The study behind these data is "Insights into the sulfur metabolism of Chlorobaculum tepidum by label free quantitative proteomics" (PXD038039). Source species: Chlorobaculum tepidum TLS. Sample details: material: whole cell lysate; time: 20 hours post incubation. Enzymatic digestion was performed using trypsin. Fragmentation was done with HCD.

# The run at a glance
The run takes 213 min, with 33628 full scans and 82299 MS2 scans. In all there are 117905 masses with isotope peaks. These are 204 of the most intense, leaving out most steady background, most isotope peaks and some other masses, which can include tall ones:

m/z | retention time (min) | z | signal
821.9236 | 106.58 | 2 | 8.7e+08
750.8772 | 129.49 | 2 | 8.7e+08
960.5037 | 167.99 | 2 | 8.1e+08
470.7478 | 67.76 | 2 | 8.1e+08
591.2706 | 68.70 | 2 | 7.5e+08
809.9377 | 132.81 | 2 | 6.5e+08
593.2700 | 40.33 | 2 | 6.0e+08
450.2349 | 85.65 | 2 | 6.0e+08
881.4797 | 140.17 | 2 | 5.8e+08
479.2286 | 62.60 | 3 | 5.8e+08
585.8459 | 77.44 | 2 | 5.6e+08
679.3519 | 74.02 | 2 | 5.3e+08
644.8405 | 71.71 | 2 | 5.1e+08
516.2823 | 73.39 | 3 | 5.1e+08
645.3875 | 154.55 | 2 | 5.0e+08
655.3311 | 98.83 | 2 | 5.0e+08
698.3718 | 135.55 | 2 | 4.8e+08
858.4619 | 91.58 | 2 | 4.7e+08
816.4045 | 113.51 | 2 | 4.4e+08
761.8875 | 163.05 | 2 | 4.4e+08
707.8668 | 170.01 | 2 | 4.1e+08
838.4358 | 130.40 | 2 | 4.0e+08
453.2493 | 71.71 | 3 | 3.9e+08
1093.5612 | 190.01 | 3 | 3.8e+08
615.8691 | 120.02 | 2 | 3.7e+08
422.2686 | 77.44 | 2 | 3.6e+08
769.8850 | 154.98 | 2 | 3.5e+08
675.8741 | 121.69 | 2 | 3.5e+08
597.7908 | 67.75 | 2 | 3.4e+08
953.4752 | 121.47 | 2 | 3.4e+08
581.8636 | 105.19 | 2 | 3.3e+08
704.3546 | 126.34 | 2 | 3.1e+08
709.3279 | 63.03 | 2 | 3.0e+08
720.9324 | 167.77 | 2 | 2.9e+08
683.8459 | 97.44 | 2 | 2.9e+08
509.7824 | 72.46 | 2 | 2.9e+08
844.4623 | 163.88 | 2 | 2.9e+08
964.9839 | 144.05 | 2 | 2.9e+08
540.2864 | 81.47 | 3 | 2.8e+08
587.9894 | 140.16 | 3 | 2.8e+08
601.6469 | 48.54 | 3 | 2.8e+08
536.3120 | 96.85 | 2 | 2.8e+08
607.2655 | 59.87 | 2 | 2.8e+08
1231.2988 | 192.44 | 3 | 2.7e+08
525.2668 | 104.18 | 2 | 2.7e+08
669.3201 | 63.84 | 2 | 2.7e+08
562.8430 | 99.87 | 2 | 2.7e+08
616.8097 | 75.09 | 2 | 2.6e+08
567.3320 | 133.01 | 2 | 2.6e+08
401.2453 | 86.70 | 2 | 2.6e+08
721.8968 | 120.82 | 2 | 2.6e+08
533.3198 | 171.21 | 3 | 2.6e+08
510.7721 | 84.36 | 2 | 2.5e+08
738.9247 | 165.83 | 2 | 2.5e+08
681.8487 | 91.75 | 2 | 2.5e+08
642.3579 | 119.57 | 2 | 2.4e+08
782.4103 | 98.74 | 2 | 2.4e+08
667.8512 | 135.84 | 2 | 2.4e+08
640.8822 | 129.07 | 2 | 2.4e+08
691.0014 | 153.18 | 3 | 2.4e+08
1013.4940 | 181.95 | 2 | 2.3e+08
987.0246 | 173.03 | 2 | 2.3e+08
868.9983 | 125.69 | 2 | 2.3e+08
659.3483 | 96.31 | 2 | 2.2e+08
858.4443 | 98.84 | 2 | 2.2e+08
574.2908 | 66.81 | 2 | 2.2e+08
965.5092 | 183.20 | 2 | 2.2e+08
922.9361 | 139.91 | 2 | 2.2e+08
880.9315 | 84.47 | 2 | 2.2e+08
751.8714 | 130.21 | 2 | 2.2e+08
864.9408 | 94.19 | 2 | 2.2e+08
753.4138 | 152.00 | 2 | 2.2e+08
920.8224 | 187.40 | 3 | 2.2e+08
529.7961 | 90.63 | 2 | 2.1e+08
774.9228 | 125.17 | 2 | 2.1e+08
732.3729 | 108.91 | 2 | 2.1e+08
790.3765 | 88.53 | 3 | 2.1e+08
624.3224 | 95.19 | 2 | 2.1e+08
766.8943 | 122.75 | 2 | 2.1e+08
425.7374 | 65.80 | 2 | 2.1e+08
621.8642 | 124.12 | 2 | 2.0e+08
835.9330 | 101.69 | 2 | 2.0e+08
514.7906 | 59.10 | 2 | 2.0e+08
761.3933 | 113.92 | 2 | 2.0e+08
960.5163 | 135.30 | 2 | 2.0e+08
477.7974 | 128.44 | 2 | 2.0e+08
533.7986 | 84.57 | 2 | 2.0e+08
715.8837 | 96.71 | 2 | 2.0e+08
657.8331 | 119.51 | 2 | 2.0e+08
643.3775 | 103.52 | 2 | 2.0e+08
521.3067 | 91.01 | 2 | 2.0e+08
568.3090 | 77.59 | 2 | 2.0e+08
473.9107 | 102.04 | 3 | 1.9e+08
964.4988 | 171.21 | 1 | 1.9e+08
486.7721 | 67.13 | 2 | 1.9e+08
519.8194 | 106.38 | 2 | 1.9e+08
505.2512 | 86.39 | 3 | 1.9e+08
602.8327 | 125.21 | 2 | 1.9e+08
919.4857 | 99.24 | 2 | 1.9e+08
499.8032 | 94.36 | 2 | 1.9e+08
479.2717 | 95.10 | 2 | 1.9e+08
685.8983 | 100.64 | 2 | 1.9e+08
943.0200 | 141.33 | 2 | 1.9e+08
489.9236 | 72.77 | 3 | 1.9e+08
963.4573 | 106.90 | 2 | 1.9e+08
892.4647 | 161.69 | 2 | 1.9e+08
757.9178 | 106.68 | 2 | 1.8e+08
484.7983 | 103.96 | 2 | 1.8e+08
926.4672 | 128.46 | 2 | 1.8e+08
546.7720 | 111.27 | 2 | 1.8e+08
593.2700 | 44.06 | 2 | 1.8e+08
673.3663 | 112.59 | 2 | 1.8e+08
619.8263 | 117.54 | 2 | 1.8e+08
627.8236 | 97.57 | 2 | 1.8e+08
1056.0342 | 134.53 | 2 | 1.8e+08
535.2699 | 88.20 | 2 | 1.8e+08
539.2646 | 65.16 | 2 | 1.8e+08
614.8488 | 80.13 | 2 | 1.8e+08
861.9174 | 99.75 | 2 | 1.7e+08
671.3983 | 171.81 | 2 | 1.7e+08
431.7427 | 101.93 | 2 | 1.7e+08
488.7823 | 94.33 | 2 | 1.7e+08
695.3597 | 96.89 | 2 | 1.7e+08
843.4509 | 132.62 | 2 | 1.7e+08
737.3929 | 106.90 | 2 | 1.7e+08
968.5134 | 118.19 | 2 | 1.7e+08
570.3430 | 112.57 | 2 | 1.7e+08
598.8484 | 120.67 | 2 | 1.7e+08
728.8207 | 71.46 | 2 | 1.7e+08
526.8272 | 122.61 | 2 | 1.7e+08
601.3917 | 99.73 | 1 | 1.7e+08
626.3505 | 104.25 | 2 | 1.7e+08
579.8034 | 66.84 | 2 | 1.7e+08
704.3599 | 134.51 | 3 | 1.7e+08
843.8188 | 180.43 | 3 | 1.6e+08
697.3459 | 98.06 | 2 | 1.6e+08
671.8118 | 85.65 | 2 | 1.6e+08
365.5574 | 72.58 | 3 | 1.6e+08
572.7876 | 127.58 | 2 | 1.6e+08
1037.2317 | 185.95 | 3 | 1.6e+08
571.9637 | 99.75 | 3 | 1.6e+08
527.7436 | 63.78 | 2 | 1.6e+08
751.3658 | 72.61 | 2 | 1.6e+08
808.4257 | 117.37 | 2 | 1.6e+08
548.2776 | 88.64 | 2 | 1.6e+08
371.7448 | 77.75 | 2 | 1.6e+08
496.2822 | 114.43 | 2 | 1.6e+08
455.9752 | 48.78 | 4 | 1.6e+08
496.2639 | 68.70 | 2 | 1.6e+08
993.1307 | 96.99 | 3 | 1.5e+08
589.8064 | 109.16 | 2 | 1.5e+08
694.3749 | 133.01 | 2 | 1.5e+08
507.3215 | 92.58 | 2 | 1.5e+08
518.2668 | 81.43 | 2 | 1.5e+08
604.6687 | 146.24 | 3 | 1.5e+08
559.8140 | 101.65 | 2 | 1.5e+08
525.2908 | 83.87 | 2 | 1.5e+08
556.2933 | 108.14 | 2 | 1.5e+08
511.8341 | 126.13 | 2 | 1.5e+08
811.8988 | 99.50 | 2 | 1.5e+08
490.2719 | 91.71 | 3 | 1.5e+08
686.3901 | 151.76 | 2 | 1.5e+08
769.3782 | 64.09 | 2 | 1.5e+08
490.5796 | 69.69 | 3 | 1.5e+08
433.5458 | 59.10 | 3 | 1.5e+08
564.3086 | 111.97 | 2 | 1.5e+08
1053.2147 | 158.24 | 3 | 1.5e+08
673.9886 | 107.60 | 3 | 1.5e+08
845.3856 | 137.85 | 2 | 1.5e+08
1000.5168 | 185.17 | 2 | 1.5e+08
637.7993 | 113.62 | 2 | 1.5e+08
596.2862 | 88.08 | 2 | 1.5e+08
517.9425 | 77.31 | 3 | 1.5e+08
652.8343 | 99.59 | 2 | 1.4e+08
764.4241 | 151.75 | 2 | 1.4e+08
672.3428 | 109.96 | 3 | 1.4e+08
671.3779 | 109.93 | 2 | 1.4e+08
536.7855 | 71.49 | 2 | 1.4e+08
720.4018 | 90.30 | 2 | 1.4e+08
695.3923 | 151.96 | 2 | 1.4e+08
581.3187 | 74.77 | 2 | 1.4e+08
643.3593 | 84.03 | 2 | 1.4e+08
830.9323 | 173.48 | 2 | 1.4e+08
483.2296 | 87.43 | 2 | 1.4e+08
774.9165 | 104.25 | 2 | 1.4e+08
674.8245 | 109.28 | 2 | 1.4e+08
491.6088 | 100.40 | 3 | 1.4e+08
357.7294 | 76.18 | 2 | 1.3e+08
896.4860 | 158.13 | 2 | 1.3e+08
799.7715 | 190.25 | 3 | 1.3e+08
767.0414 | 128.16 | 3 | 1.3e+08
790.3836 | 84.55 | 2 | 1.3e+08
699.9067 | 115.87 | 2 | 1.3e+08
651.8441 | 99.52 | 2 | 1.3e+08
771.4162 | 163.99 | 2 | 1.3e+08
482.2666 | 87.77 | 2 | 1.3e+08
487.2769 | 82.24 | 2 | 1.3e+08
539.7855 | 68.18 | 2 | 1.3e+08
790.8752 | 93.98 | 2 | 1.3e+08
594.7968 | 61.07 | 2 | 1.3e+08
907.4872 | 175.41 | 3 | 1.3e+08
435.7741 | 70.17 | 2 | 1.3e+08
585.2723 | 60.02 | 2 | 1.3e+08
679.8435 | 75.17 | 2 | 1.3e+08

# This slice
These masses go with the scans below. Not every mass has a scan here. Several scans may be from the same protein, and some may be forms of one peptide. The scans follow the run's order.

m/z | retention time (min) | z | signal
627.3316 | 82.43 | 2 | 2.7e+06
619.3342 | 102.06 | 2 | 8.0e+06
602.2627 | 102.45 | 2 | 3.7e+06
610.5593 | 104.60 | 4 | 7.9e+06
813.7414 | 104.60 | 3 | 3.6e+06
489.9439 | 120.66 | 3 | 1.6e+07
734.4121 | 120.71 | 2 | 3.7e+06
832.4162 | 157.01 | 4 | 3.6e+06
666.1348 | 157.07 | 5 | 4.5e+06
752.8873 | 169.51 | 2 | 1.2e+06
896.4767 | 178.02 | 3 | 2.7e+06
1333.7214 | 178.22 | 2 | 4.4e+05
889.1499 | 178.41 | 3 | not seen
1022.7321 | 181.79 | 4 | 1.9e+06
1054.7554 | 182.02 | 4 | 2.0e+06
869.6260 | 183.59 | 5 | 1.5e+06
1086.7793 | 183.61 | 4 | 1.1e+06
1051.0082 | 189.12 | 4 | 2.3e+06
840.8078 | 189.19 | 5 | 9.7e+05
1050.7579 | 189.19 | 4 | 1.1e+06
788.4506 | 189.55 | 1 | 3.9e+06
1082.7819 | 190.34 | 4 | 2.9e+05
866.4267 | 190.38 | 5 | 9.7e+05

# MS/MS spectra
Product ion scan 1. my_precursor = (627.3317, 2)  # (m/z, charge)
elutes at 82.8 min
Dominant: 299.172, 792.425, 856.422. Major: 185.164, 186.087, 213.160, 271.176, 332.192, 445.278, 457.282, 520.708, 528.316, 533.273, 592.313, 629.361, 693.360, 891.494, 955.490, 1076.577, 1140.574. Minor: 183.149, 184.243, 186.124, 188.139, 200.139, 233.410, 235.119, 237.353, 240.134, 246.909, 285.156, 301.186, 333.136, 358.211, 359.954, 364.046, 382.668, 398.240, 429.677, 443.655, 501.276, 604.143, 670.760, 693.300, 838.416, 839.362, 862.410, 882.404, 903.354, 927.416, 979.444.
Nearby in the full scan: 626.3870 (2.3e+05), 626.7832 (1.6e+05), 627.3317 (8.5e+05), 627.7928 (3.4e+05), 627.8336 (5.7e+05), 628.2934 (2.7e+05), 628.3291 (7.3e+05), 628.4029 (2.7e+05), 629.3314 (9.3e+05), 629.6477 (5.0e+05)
Ion assignments: [(856.422, "y7"), (792.425, "y7-CH4SO"), (299.172, "b3"), (955.490, "y8"), (693.360, "y6"), (891.494, "y8-CH4SO"), (332.192, "y3"), (445.278, "y4"), (271.176, "a3"), (528.316, "y5-CH4SO"), (533.273, "y9-H2O++"), (629.361, "y6-CH4SO"), (1076.577, "y10-CH4SO"), (1140.574, "y10"), (592.313, "y5"), (398.240, "b4"), (838.416, "y7-H2O"), (285.156, "internal-GQV")]
Best candidate: LGQVYTM[Oxidation]LGQK [99%]
From: Elongation factor G (fusA-2, Q8KG26)

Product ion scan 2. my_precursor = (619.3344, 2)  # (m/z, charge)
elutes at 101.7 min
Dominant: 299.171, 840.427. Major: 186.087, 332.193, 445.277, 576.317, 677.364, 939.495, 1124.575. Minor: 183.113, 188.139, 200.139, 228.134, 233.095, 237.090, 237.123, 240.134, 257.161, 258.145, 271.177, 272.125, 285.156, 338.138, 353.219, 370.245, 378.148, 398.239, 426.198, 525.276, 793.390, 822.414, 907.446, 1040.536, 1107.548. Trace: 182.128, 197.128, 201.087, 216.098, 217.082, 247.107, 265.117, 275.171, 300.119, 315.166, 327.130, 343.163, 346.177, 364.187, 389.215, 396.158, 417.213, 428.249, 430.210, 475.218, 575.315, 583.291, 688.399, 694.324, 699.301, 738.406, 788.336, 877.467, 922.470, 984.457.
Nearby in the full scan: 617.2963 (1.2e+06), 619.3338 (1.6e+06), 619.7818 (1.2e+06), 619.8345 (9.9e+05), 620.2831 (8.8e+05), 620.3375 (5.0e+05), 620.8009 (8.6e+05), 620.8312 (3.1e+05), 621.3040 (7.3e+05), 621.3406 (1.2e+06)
Compared with scan 1, the neutral mass is about 15.99 Da lighter. Shared peaks include that scan's b3, b4, y3 and y4. Moved by the same mass: scan 1's y5 to 576.317, y6 to 677.364, y7 to 840.427, y8 to 939.495, y10 to 1124.575.
Ion assignments: [(840.427, "y7"), (299.171, "b3"), (939.495, "y8"), (677.364, "y6"), (332.193, "y3"), (576.317, "y5"), (445.277, "y4"), (1124.575, "y10"), (186.087, "internal-GQ"), (525.276, "y9-H2O++"), (258.145, "y2-NH3"), (200.139, "internal-QV-CO"), (271.177, "a3"), (378.148, "internal-YTM-H2O"), (228.134, "internal-QV"), (398.239, "b4"), (370.245, "a4"), (285.156, "internal-GQV"), (257.161, "y2-H2O"), (1107.548, "y10-NH3"), (793.390, "b7"), (822.414, "y7-H2O"), (237.123, "internal-YT-CO"), (233.095, "internal-TM"), (346.177, "internal-TML"), (275.171, "y2"), (364.187, "internal-VYT"), (315.166, "y3-NH3"), (396.158, "internal-YTM"), (265.117, "internal-YT"), (247.107, "internal-YT-H2O"), (430.210, "internal-MLGQ"), (922.470, "y8-NH3"), (428.249, "y4-NH3")]
Best candidate: LGQVYTMLGQK [99%]
From: Elongation factor G (fusA-2, Q8KG26)

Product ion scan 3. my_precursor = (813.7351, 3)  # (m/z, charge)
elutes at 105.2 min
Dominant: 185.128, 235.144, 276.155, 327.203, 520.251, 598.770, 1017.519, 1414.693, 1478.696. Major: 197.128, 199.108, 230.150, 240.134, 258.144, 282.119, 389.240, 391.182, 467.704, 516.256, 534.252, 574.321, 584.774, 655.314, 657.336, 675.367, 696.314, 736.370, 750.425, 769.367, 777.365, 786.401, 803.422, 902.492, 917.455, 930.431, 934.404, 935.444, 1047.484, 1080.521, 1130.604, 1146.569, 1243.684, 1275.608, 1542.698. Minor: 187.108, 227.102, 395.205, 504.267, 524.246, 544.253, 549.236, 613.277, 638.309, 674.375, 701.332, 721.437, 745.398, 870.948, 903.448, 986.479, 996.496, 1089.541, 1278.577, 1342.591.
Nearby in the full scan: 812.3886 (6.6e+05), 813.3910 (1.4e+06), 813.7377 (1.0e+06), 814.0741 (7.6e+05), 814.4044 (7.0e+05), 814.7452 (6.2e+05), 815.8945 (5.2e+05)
Ion assignments: [(598.770, "b11++"), (235.144, "a2"), (1017.519, "y9"), (276.155, "y2"), (675.367, "y6"), (534.252, "b10++"), (1130.604, "y10"), (769.367, "b14++"), (258.144, "y2-H2O"), (803.422, "y7"), (282.119, "internal-SGH"), (655.314, "b12++"), (902.492, "y8"), (516.256, "a5"), (930.431, "b9"), (786.401, "y7-NH3"), (574.321, "y5"), (389.240, "y3"), (1243.684, "y11"), (657.336, "b6"), (544.253, "b5"), (395.205, "internal-SGHI")]
Best candidate: VYSGHIESGHELIDVQTGQLEK [90%]
From: Elongation factor G (fusA-2, Q8KG26)

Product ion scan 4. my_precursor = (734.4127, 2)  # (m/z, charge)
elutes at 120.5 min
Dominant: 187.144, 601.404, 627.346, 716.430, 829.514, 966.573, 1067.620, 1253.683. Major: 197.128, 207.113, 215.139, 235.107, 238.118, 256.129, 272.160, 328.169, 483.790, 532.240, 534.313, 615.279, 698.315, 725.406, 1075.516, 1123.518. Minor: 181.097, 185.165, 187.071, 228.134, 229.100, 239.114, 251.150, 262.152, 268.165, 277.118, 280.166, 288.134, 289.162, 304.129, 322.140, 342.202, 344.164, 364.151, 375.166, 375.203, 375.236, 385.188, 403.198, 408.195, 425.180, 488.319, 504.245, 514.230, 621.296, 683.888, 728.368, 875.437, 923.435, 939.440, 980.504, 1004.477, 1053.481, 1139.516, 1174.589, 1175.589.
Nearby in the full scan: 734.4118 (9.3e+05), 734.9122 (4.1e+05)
Ion assignments: [(829.514, "y7"), (716.430, "y6"), (187.144, "a2"), (1253.683, "y11"), (966.573, "y8"), (1067.620, "y9"), (601.404, "y5"), (627.346, "y11++"), (483.790, "y8++"), (215.139, "b2"), (272.160, "b3"), (725.406, "prec-H2O++"), (197.128, "b2-H2O"), (534.313, "y9++"), (488.319, "y4"), (239.114, "internal-TH"), (621.296, "b6-H2O"), (683.888, "y12++"), (980.504, "b9"), (187.071, "internal-GE"), (342.202, "internal-LDI"), (262.152, "y2"), (251.150, "internal-HL"), (375.236, "y3"), (425.180, "internal-GETH")]
Best candidate: TLGETHLDIIISR [99%]
From: Elongation factor G (fusA-2, Q8KG26)

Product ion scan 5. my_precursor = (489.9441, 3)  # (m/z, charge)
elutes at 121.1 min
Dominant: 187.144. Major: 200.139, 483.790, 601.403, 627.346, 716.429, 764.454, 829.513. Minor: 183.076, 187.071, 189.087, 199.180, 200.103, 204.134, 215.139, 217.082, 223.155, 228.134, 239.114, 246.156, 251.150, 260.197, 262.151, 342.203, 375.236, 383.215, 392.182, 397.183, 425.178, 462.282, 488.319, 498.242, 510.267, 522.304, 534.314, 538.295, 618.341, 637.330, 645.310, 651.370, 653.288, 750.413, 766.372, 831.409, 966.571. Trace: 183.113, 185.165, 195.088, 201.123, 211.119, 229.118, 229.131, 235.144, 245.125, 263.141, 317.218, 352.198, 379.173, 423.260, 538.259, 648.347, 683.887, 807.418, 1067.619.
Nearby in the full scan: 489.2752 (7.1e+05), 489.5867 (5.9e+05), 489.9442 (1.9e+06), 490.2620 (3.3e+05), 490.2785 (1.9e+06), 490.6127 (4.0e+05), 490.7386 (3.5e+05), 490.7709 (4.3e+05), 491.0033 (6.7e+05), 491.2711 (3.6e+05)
Same neutral mass as scan 4, at another charge. Recurring here: that scan's y6, y7, y8, y8++, y9, y9++, y11++ and y12++.
Ion assignments: [(187.144, "a2"), (829.513, "y7"), (716.429, "y6"), (627.346, "y11++"), (483.790, "y8++"), (601.403, "y5"), (488.319, "y4"), (215.139, "b2"), (966.571, "y8"), (375.236, "y3"), (425.178, "internal-GETH"), (239.114, "internal-TH"), (534.314, "y9++"), (251.150, "internal-HL"), (618.341, "y11-H2O++"), (342.203, "internal-LDI"), (187.071, "internal-GE"), (223.155, "internal-HL-CO"), (262.151, "y2"), (538.295, "b10-H2O++"), (245.125, "y2-NH3"), (183.113, "internal-IS-H2O"), (211.119, "internal-TH-CO"), (229.118, "internal-LD"), (683.887, "y12++"), (1067.619, "y9"), (201.123, "internal-IS"), (352.198, "internal-THL")]
Best candidate: TLGETHLDIIISR [99%]
From: Elongation factor G (fusA-2, Q8KG26)
Probably mixed in: KFVYVSVFDAHR/3 at m/z 489.93, with y3 383.215, y4 498.242, y5 645.310, y7 831.409

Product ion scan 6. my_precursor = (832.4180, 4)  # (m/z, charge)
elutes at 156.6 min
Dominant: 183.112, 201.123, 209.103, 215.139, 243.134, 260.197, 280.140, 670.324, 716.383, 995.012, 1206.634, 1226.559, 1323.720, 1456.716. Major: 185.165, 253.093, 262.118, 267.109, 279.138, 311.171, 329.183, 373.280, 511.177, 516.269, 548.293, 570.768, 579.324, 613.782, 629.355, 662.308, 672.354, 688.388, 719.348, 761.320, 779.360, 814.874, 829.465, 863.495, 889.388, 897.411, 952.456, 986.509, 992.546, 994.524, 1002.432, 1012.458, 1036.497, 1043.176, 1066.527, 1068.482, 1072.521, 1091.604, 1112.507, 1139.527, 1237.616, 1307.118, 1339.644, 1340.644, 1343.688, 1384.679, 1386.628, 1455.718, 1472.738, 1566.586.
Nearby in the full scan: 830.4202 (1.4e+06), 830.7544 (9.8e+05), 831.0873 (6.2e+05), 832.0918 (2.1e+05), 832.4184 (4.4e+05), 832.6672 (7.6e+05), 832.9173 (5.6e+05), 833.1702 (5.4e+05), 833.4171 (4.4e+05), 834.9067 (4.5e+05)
Ion assignments: [(260.197, "y2"), (201.123, "b2"), (1206.634, "y10"), (670.324, "b12++"), (716.383, "b7"), (183.112, "b2-H2O"), (1456.716, "y12-NH3 M+1"), (1343.688, "y11"), (1340.644, "b12 M+1"), (994.524, "y17++"), (688.388, "a7"), (1339.644, "b12"), (1455.718, "y12-NH3"), (373.280, "y3"), (1472.738, "y12"), (863.495, "y7"), (1091.604, "y9"), (329.183, "b4"), (672.354, "y11++"), (829.465, "b8"), (511.177, "internal-HEED"), (311.171, "b4-H2O"), (992.546, "y8"), (548.293, "b10++"), (579.324, "b6")]
Best candidate: ISAGLHHLHEEDPSFAIEHDVEFNQTILK [99%]
From: Elongation factor G (fusA-2, Q8KG26)

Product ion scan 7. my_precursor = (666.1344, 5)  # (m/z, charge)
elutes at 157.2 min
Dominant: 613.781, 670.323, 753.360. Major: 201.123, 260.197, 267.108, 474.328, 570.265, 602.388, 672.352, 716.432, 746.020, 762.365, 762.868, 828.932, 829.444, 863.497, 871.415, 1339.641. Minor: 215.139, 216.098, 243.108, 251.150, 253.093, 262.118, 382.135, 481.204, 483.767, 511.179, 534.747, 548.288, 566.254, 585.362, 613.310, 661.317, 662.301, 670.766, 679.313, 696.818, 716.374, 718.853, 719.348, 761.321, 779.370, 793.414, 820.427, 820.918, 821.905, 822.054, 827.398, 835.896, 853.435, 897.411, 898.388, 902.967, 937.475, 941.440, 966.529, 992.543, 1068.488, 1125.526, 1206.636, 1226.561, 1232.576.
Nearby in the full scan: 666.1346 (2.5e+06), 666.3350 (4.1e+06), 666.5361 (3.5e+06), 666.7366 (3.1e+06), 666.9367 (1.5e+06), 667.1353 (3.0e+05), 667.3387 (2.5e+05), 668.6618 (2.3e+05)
Same neutral mass as scan 6, in a different charge state. The peaks in common include scan 6's b10++, b12, b12++, y2, y7, y8, y10 and y11++.
Ion assignments: [(670.323, "b12++"), (753.360, "b14-H2O++"), (260.197, "y2"), (474.328, "y4"), (716.432, "y6"), (1339.641, "b12"), (863.497, "y7"), (746.020, "b20+++"), (871.415, "b16++"), (828.932, "y14++"), (762.868, "b14++ M+1"), (267.108, "internal-HE"), (762.365, "b14++"), (201.123, "b2"), (602.388, "y5"), (672.352, "y11++"), (822.054, "b22+++"), (548.288, "b10++"), (585.362, "y5-NH3"), (661.317, "b12-H2O++"), (253.093, "internal-HD"), (966.529, "b9"), (382.135, "internal-EHD"), (820.427, "y14-NH3++"), (215.139, "internal-TI"), (243.108, "internal-NQ"), (1206.636, "y10"), (1232.576, "b22++"), (992.543, "y8"), (511.179, "internal-HEED"), (793.414, "y13++"), (481.204, "internal-EHDV"), (483.767, "b9++"), (835.896, "b15++"), (719.348, "b13++ M+1"), (262.118, "internal-FN"), (251.150, "internal-LH"), (718.853, "b13++"), (937.475, "y16-NH3++"), (216.098, "internal-SAG")]
Best candidate: ISAGLHHLHEEDPSFAIEHDVEFNQTILK [99%]
From: Elongation factor G (fusA-2, Q8KG26)

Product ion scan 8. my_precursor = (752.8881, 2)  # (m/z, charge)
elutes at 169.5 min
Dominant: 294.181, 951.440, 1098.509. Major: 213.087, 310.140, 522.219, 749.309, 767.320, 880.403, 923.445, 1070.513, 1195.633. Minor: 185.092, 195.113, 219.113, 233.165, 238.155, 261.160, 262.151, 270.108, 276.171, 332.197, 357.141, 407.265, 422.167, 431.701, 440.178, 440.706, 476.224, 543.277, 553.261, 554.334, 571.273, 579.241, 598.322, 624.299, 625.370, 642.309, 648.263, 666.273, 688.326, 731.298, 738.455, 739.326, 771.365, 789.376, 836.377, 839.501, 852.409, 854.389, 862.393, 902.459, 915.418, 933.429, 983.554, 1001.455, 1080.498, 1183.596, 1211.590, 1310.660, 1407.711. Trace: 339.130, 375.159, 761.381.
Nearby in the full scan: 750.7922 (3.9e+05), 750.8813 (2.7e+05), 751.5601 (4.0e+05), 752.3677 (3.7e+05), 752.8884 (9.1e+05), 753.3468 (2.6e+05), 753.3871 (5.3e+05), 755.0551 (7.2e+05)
Ion assignments: [(951.440, "b10"), (294.181, "y2"), (1098.509, "b11"), (310.140, "b3"), (767.320, "b8"), (880.403, "b9"), (1195.633, "y11"), (213.087, "internal-PD"), (749.309, "b8-H2O"), (522.219, "b5"), (1070.513, "a11"), (923.445, "a10"), (983.554, "y9"), (185.092, "internal-PD-CO"), (1211.590, "b12"), (852.409, "a9"), (598.322, "y11++"), (933.429, "b10-H2O"), (862.393, "b9-H2O"), (233.165, "internal-FI-CO"), (407.265, "y3"), (1080.498, "b11-H2O"), (276.171, "y2-H2O"), (625.370, "y5"), (554.334, "y4"), (666.273, "b7"), (1183.596, "a12"), (839.501, "y7"), (571.273, "internal-PDGSTI"), (332.197, "internal-IAF"), (261.160, "internal-FI"), (579.241, "b6"), (1310.660, "y12"), (357.141, "internal-PDGS"), (648.263, "b7-H2O"), (270.108, "internal-PDG"), (739.326, "a8"), (738.455, "y6"), (195.113, "b2"), (219.113, "internal-AF"), (1407.711, "y13")]
Best candidate: PPDPDGSTIAFIFK [99%]
From: Elongation factor G (fusA-2, Q8KG26)

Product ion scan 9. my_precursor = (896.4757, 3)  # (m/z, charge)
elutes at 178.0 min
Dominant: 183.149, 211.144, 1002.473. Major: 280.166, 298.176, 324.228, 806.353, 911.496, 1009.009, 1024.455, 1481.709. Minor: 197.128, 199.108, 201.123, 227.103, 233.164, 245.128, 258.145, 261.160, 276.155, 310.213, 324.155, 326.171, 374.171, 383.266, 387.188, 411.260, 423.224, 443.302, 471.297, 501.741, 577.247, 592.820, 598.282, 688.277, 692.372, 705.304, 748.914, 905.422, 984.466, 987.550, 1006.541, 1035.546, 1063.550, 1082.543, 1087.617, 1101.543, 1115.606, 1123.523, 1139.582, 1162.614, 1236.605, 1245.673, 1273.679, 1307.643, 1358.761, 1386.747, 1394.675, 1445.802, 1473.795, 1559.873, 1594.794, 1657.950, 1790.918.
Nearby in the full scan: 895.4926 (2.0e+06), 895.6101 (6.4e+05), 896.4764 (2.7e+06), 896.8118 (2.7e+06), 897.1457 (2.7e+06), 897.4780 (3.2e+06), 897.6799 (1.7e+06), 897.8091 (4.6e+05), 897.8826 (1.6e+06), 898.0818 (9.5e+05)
Ion assignments: none made
Best candidate: no reliable match

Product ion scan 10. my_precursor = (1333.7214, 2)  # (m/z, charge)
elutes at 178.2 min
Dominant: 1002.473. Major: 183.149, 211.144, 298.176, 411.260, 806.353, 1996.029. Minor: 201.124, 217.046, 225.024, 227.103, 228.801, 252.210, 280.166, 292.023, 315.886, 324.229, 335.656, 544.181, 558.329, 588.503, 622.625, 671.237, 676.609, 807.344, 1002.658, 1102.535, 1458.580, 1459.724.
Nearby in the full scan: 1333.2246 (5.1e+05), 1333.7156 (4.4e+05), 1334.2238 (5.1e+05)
Ion assignments: [(1002.473, "y9"), (211.144, "internal-PI"), (806.353, "y7"), (183.149, "internal-PI-CO"), (411.260, "b4"), (298.176, "b3"), (280.166, "b3-H2O"), (324.229, "internal-PII"), (1459.724, "y14"), (227.103, "internal-PE"), (201.124, "b2")]
Best candidate: ISPIIFPEPVLSSAIVPVTQGDEEK isolated at M+1 [90%]
From: Elongation factor G (fusA-2, Q8KG26)

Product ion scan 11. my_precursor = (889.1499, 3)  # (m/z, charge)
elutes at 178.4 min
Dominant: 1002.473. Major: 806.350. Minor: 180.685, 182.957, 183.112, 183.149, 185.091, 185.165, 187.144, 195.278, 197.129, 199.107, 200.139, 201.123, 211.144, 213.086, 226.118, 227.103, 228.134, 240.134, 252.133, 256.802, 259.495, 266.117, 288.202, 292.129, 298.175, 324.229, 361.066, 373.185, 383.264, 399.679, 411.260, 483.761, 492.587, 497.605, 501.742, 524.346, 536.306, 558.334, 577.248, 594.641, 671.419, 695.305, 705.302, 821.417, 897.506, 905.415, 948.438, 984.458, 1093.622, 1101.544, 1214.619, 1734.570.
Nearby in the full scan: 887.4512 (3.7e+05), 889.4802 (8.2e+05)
Ion assignments: [(1002.473, "y9"), (806.350, "y7"), (183.149, "internal-PI-CO"), (197.129, "internal-PV"), (1101.544, "y10"), (211.144, "internal-PI"), (524.346, "b5"), (227.103, "internal-PE"), (1214.619, "y11"), (298.175, "b3"), (577.248, "y5"), (183.112, "b2-H2O"), (1093.622, "b10"), (411.260, "b4"), (199.107, "internal-PE-CO"), (905.415, "y8"), (201.123, "b2"), (324.229, "internal-PII"), (984.458, "y9-H2O"), (897.506, "b8"), (185.091, "internal-SP"), (383.264, "a4"), (671.419, "b6"), (501.742, "y9++"), (705.302, "y6"), (536.306, "internal-PEPVL")]
Best candidate: ISPIIFPEPVLSSAIVPVTQGDEEK [99%]
From: Elongation factor G (fusA-2, Q8KG26)

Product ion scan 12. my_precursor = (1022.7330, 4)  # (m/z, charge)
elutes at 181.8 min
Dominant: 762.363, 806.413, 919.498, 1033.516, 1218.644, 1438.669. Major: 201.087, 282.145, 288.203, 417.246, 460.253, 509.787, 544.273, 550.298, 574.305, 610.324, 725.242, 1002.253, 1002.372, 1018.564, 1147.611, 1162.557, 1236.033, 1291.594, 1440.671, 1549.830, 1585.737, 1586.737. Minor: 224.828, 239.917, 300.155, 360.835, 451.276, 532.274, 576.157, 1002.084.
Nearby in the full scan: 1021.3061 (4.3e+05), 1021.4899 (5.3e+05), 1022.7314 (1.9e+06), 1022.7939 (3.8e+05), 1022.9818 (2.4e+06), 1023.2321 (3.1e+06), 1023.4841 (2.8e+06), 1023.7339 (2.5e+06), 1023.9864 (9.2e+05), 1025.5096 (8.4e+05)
Ion assignments: [(919.498, "b8"), (806.413, "b7"), (1033.516, "y9"), (762.363, "y6"), (1438.669, "y12"), (1218.644, "b11"), (460.253, "b8++"), (1162.557, "y10"), (1018.564, "b9"), (1586.737, "y13 M+1"), (574.305, "b10++"), (201.087, "b2"), (550.298, "b5"), (1147.611, "b10"), (1585.737, "y13"), (417.246, "y3"), (282.145, "b3-H2O"), (288.203, "y2"), (509.787, "b9++"), (1291.594, "y11"), (300.155, "b3"), (532.274, "y4")]
Best candidate: AEVLHQQLVEAVAETDEELM[Oxidation]NHFFEEGTLTEDELR [99%]
From: Elongation factor G (fusA-2, Q8KG26)

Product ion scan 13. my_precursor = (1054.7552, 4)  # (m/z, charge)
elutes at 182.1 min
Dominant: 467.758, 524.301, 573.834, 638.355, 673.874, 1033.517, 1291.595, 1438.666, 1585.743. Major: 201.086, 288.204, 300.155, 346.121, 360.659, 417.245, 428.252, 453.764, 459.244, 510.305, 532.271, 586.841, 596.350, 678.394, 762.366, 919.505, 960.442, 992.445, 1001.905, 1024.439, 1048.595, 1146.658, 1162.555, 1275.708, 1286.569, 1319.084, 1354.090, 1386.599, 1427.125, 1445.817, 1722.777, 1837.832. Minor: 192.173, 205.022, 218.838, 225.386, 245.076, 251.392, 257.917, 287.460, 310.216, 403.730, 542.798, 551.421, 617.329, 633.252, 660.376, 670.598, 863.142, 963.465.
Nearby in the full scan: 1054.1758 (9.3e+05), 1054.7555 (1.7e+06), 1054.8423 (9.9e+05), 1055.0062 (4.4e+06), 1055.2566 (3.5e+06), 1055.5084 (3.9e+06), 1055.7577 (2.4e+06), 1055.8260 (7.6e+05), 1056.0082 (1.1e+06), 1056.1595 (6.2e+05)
Relative to scan 12, this peptide measures about 128.09 Da heavier. The peaks in common include that scan's y3, y4, y6, y9, y10, y11, y12 and y13. Moved by the same mass, divided by the ion's charge: scan 12's b3 to 428.252 (b4 here), b5 to 678.394 (b6 here), b8++ to 524.301 (b9++ here), b9 to 1146.658 (b10 here), b9++ to 573.834 (b10++ here).
Ion assignments: [(467.758, "b8++"), (638.355, "b11++"), (524.301, "b9++"), (673.874, "b12++"), (1438.666, "y12"), (573.834, "b10++"), (1585.743, "y13"), (1033.517, "y9"), (1291.595, "y11"), (417.245, "y3"), (459.244, "b8-NH3++"), (678.394, "b6"), (762.366, "y6"), (300.155, "internal-AEV"), (1722.777, "y14"), (1162.555, "y10"), (1146.658, "b10"), (992.445, "y16++"), (532.271, "y4"), (428.252, "b4"), (1275.708, "b11"), (1445.817, "b13"), (1427.125, "y24-NH3++"), (960.442, "y16-CH4SO++"), (201.086, "internal-AE"), (288.204, "y2"), (403.730, "b7++"), (660.376, "b6-H2O"), (245.076, "internal-DE")]
Best candidate: KAEVLHQQLVEAVAETDEELM[Oxidation]NHFFEEGTLTEDELR [99%]
From: Elongation factor G (fusA-2, Q8KG26)

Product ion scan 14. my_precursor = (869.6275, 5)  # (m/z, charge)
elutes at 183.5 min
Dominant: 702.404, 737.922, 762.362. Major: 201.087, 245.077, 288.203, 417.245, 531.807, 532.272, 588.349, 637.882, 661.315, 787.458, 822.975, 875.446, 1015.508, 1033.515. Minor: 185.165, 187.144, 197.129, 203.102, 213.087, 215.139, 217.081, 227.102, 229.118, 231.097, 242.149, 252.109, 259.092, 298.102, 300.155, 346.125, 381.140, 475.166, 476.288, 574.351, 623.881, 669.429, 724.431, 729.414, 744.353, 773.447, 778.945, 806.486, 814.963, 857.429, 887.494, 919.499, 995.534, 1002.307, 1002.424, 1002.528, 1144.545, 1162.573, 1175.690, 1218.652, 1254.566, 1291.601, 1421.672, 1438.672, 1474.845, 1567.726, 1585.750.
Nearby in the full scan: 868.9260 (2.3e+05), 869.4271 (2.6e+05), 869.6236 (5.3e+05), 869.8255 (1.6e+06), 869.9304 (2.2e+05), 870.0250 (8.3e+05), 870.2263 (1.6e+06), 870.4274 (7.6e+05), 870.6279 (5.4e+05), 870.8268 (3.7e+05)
Relative to scan 13, the neutral mass is about 128.11 Da heavier. The peaks in common include scan 13's y2, y3, y4, y6, y9, y11, y12 and y13. Moved by the same mass, divided by the ion's charge: that scan's b6 to 806.486 (b7 here), b8++ to 531.807 (b9++ here), b9++ to 588.349 (b10++ here), b10++ to 637.882 (b11++ here), b11++ to 702.404 (b12++ here).
Ion assignments: [(762.362, "y6"), (737.922, "b13++"), (702.404, "b12++"), (661.315, "y5"), (787.458, "b14++"), (588.349, "b10++"), (288.203, "y2"), (637.882, "b11++"), (417.245, "y3"), (531.807, "b9++"), (1033.515, "y9"), (875.446, "y7"), (532.272, "y4"), (822.975, "b15++"), (201.087, "internal-AE"), (245.077, "internal-DE"), (1015.508, "y9-H2O"), (729.414, "b13-NH3++"), (1175.690, "b10"), (1438.672, "y12"), (1567.726, "y13-H2O"), (217.081, "internal-TD"), (215.139, "internal-TL"), (806.486, "b7"), (259.092, "internal-EE"), (187.144, "internal-TL-CO"), (300.155, "internal-AEV"), (1585.750, "y13"), (669.429, "b6"), (229.118, "internal-EV"), (475.166, "internal-ETDE"), (1474.845, "b13"), (231.097, "internal-ET"), (1144.545, "y10-H2O"), (346.125, "internal-ETD"), (778.945, "b14-NH3++"), (197.129, "internal-TL-H2O"), (744.353, "y6-H2O"), (887.494, "b16++"), (1291.601, "y11"), (252.109, "internal-NH"), (857.429, "y7-H2O"), (242.149, "internal-QL"), (995.534, "b18++"), (203.102, "internal-ET-CO"), (213.087, "internal-ET-H2O")]
Best candidate: KKAEVLHQQLVEAVAETDEELM[Oxidation]NHFFEEGTLTEDELR [99%]
From: Elongation factor G (fusA-2, Q8KG26)

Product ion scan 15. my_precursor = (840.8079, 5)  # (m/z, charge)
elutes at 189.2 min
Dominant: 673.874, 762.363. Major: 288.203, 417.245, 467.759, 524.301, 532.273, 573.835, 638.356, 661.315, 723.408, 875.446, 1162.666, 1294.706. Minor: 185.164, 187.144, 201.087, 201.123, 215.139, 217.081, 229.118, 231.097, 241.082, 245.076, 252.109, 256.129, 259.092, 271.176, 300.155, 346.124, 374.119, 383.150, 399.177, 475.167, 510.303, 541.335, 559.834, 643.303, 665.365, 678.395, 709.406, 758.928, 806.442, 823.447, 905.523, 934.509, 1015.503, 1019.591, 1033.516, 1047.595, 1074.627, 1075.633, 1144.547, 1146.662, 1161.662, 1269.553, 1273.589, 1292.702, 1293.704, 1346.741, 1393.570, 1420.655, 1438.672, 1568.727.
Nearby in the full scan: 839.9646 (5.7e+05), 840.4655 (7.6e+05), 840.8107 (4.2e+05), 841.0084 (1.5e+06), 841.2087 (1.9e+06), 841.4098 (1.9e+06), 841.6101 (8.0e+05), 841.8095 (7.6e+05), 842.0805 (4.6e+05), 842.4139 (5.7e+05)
Against scan 13, the neutral mass is about 15.99 Da lighter. The peaks in common include that scan's b11++, b12++, y2, y3, y4, y6, y9 and y12.
Ion assignments: [(762.363, "y6"), (673.874, "b12++"), (638.356, "b11++"), (661.315, "y5"), (524.301, "b9++"), (288.203, "y2"), (467.759, "b8++"), (573.835, "b10++"), (875.446, "y7"), (417.245, "y3"), (532.273, "y4"), (723.408, "b13++"), (678.395, "b6"), (1033.516, "y9"), (201.087, "internal-AE"), (300.155, "internal-AEV"), (758.928, "b14++"), (245.076, "internal-DE"), (1146.662, "b10"), (1047.595, "b9"), (643.303, "y5-H2O"), (1420.655, "y12-H2O"), (1346.741, "b12"), (1015.503, "y9-H2O"), (1438.672, "y12"), (383.150, "internal-MNH"), (252.109, "internal-NH"), (217.081, "internal-TD"), (934.509, "b8"), (1144.547, "y10-H2O"), (241.082, "internal-EE-H2O"), (229.118, "internal-EV"), (399.177, "internal-NHF"), (346.124, "internal-ETD"), (374.119, "internal-DEE"), (201.123, "internal-EV-CO"), (215.139, "internal-TL"), (259.092, "internal-EE"), (231.097, "internal-ET"), (475.167, "internal-ETDE"), (187.144, "internal-TL-CO"), (1269.553, "y21-NH3++"), (823.447, "b15++"), (665.365, "b12-NH3++"), (1273.589, "y11-H2O"), (541.335, "b5")]
Best candidate: KAEVLHQQLVEAVAETDEELMNHFFEEGTLTEDELR [99%]
From: Elongation factor G (fusA-2, Q8KG26)

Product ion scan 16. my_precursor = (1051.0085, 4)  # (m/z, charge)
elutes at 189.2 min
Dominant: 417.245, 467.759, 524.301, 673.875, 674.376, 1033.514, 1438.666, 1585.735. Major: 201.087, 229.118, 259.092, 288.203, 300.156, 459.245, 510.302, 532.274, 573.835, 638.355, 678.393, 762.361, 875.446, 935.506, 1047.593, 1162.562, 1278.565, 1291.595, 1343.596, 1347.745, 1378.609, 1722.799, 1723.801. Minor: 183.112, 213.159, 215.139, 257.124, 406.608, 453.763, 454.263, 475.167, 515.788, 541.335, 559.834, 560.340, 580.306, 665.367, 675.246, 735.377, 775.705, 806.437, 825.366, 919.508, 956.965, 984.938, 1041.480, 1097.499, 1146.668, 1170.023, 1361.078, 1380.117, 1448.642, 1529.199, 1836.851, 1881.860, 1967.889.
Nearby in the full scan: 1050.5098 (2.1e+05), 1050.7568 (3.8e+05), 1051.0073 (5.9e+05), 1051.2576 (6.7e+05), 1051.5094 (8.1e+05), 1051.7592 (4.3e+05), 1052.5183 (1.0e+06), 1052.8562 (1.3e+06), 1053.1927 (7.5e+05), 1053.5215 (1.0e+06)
Ion assignments: [(524.301, "b9++"), (467.759, "b8++"), (1438.666, "y12"), (674.376, "b12++ M+1"), (1585.735, "y13"), (417.245, "y3"), (673.875, "b12++"), (1033.514, "y9"), (201.087, "internal-AE"), (573.835, "b10++"), (638.355, "b11++"), (288.203, "y2"), (1291.595, "y11"), (1723.801, "y14 M+1"), (532.274, "y4"), (762.361, "y6"), (1162.562, "y10"), (459.245, "b8-NH3++"), (678.393, "b6"), (1722.799, "y14"), (300.156, "internal-AEV"), (1047.593, "b9"), (875.446, "y7"), (259.092, "internal-EE"), (229.118, "internal-EV"), (1967.889, "y16"), (515.788, "b9-NH3++"), (665.367, "b12-NH3++"), (541.335, "b5"), (183.112, "b2-NH3"), (257.124, "internal-QQ"), (475.167, "internal-ETDE"), (1170.023, "y19++"), (1836.851, "y15"), (1146.668, "b10"), (213.159, "internal-VL"), (215.139, "internal-TL")]
Best candidate: KAEVLHQQLVEAVAETDEELMNHFFEEGTLTEDELR isolated at M+1 [55%] or KAEVLHQQLVEAVAETDEELMN[Deamidated]HFFEEGTLTEDELR [45%]
From: Elongation factor G (fusA-2, Q8KG26)

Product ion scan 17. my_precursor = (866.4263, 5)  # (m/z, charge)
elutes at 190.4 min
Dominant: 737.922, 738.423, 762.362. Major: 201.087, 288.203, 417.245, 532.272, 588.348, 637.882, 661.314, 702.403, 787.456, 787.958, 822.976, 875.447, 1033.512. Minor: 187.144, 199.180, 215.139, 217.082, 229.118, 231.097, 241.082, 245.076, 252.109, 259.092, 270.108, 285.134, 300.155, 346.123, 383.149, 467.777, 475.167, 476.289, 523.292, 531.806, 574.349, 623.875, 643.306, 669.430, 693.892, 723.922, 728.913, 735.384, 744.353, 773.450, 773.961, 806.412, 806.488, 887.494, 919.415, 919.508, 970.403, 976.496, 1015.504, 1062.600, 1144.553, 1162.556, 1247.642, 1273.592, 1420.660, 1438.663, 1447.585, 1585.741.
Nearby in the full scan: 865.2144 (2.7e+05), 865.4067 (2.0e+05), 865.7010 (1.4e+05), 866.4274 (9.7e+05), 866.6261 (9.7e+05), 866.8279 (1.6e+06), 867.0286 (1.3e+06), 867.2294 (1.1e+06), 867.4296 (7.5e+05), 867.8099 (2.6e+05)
Against scan 14, the neutral mass is about 16.01 Da lighter. The peaks in common include that scan's y3, y4, y5, y6, y7, y9, y12 and y13.
Ion assignments: [(762.362, "y6"), (738.423, "b13++ M+1"), (737.922, "b13++"), (661.314, "y5"), (417.245, "y3"), (787.958, "b14++ M+1"), (288.203, "y2"), (822.976, "b15++"), (702.403, "b12++"), (588.348, "b10++"), (875.447, "y7"), (787.456, "b14++"), (637.882, "b11++"), (201.087, "internal-AE"), (532.272, "y4"), (1033.512, "y9"), (531.806, "b9++"), (245.076, "internal-DE"), (1273.592, "y11-H2O"), (1144.553, "y10-H2O"), (1420.660, "y12-H2O"), (976.496, "y8"), (383.149, "internal-MNH"), (300.155, "internal-AEV"), (887.494, "b16++"), (229.118, "internal-EV"), (346.123, "internal-ETD"), (187.144, "internal-TL-CO"), (1062.600, "b9"), (744.353, "y6-H2O"), (1015.504, "y9-H2O"), (1585.741, "y13"), (252.109, "internal-NH"), (643.306, "y5-H2O"), (285.134, "internal-HF"), (467.777, "b8++"), (241.082, "internal-EE-H2O"), (693.892, "b12-NH3++"), (475.167, "internal-ETDE"), (728.913, "b13-H2O++"), (215.139, "internal-TL"), (806.488, "b7"), (259.092, "internal-EE"), (217.082, "internal-TD"), (1438.663, "y12"), (669.430, "b6"), (1162.556, "y10"), (231.097, "internal-ET"), (523.292, "b9-NH3++")]
Best candidate: KKAEVLHQQLVEAVAETDEELMNHFFEEGTLTEDELR [99%]
From: Elongation factor G (fusA-2, Q8KG26)

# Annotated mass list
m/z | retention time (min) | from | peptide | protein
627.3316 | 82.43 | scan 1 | LGQVYTM[Oxidation]LGQK | fusA-2
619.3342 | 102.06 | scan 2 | LGQVYTMLGQK | fusA-2
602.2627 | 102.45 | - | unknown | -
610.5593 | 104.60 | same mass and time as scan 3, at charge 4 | VYSGHIESGHELIDVQTGQLEK | fusA-2
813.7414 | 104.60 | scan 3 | VYSGHIESGHELIDVQTGQLEK | fusA-2
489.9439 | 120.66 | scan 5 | TLGETHLDIIISR | fusA-2
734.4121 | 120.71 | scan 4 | TLGETHLDIIISR | fusA-2
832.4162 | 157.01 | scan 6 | ISAGLHHLHEEDPSFAIEHDVEFNQTILK | fusA-2
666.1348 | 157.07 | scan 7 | ISAGLHHLHEEDPSFAIEHDVEFNQTILK | fusA-2
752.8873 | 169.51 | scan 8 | PPDPDGSTIAFIFK | fusA-2
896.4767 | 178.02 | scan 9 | unknown | -
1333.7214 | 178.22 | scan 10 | ISPIIFPEPVLSSAIVPVTQGDEEK isolated at M+1 | fusA-2
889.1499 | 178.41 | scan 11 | ISPIIFPEPVLSSAIVPVTQGDEEK | fusA-2
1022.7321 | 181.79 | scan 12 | AEVLHQQLVEAVAETDEELM[Oxidation]NHFFEEGTLTEDELR | fusA-2
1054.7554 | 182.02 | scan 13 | KAEVLHQQLVEAVAETDEELM[Oxidation]NHFFEEGTLTEDELR | fusA-2
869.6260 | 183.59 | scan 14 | KKAEVLHQQLVEAVAETDEELM[Oxidation]NHFFEEGTLTEDELR | fusA-2
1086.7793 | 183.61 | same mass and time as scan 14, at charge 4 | KKAEVLHQQLVEAVAETDEELM[Oxidation]NHFFEEGTLTEDELR | fusA-2
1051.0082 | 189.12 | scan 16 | KAEVLHQQLVEAVAETDEELMNHFFEEGTLTEDELR isolated at M+1 (uncertain) | fusA-2
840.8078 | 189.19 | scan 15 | KAEVLHQQLVEAVAETDEELMNHFFEEGTLTEDELR | fusA-2
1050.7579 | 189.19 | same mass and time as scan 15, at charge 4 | KAEVLHQQLVEAVAETDEELMNHFFEEGTLTEDELR | fusA-2
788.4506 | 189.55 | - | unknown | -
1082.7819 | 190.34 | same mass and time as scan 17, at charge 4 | KKAEVLHQQLVEAVAETDEELMNHFFEEGTLTEDELR | fusA-2
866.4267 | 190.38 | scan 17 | KKAEVLHQQLVEAVAETDEELMNHFFEEGTLTEDELR | fusA-2

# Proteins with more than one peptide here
- Scans 1, 2, 3, 4, 5, 6, 7, 8, 10, 11, 12, 13, 14, 15, 16 and 17: 9 peptides of Elongation factor G (fusA-2, Q8KG26). These scans cover residues 204-240, 300-313, 328-360 and 396-462 of its 692 residues.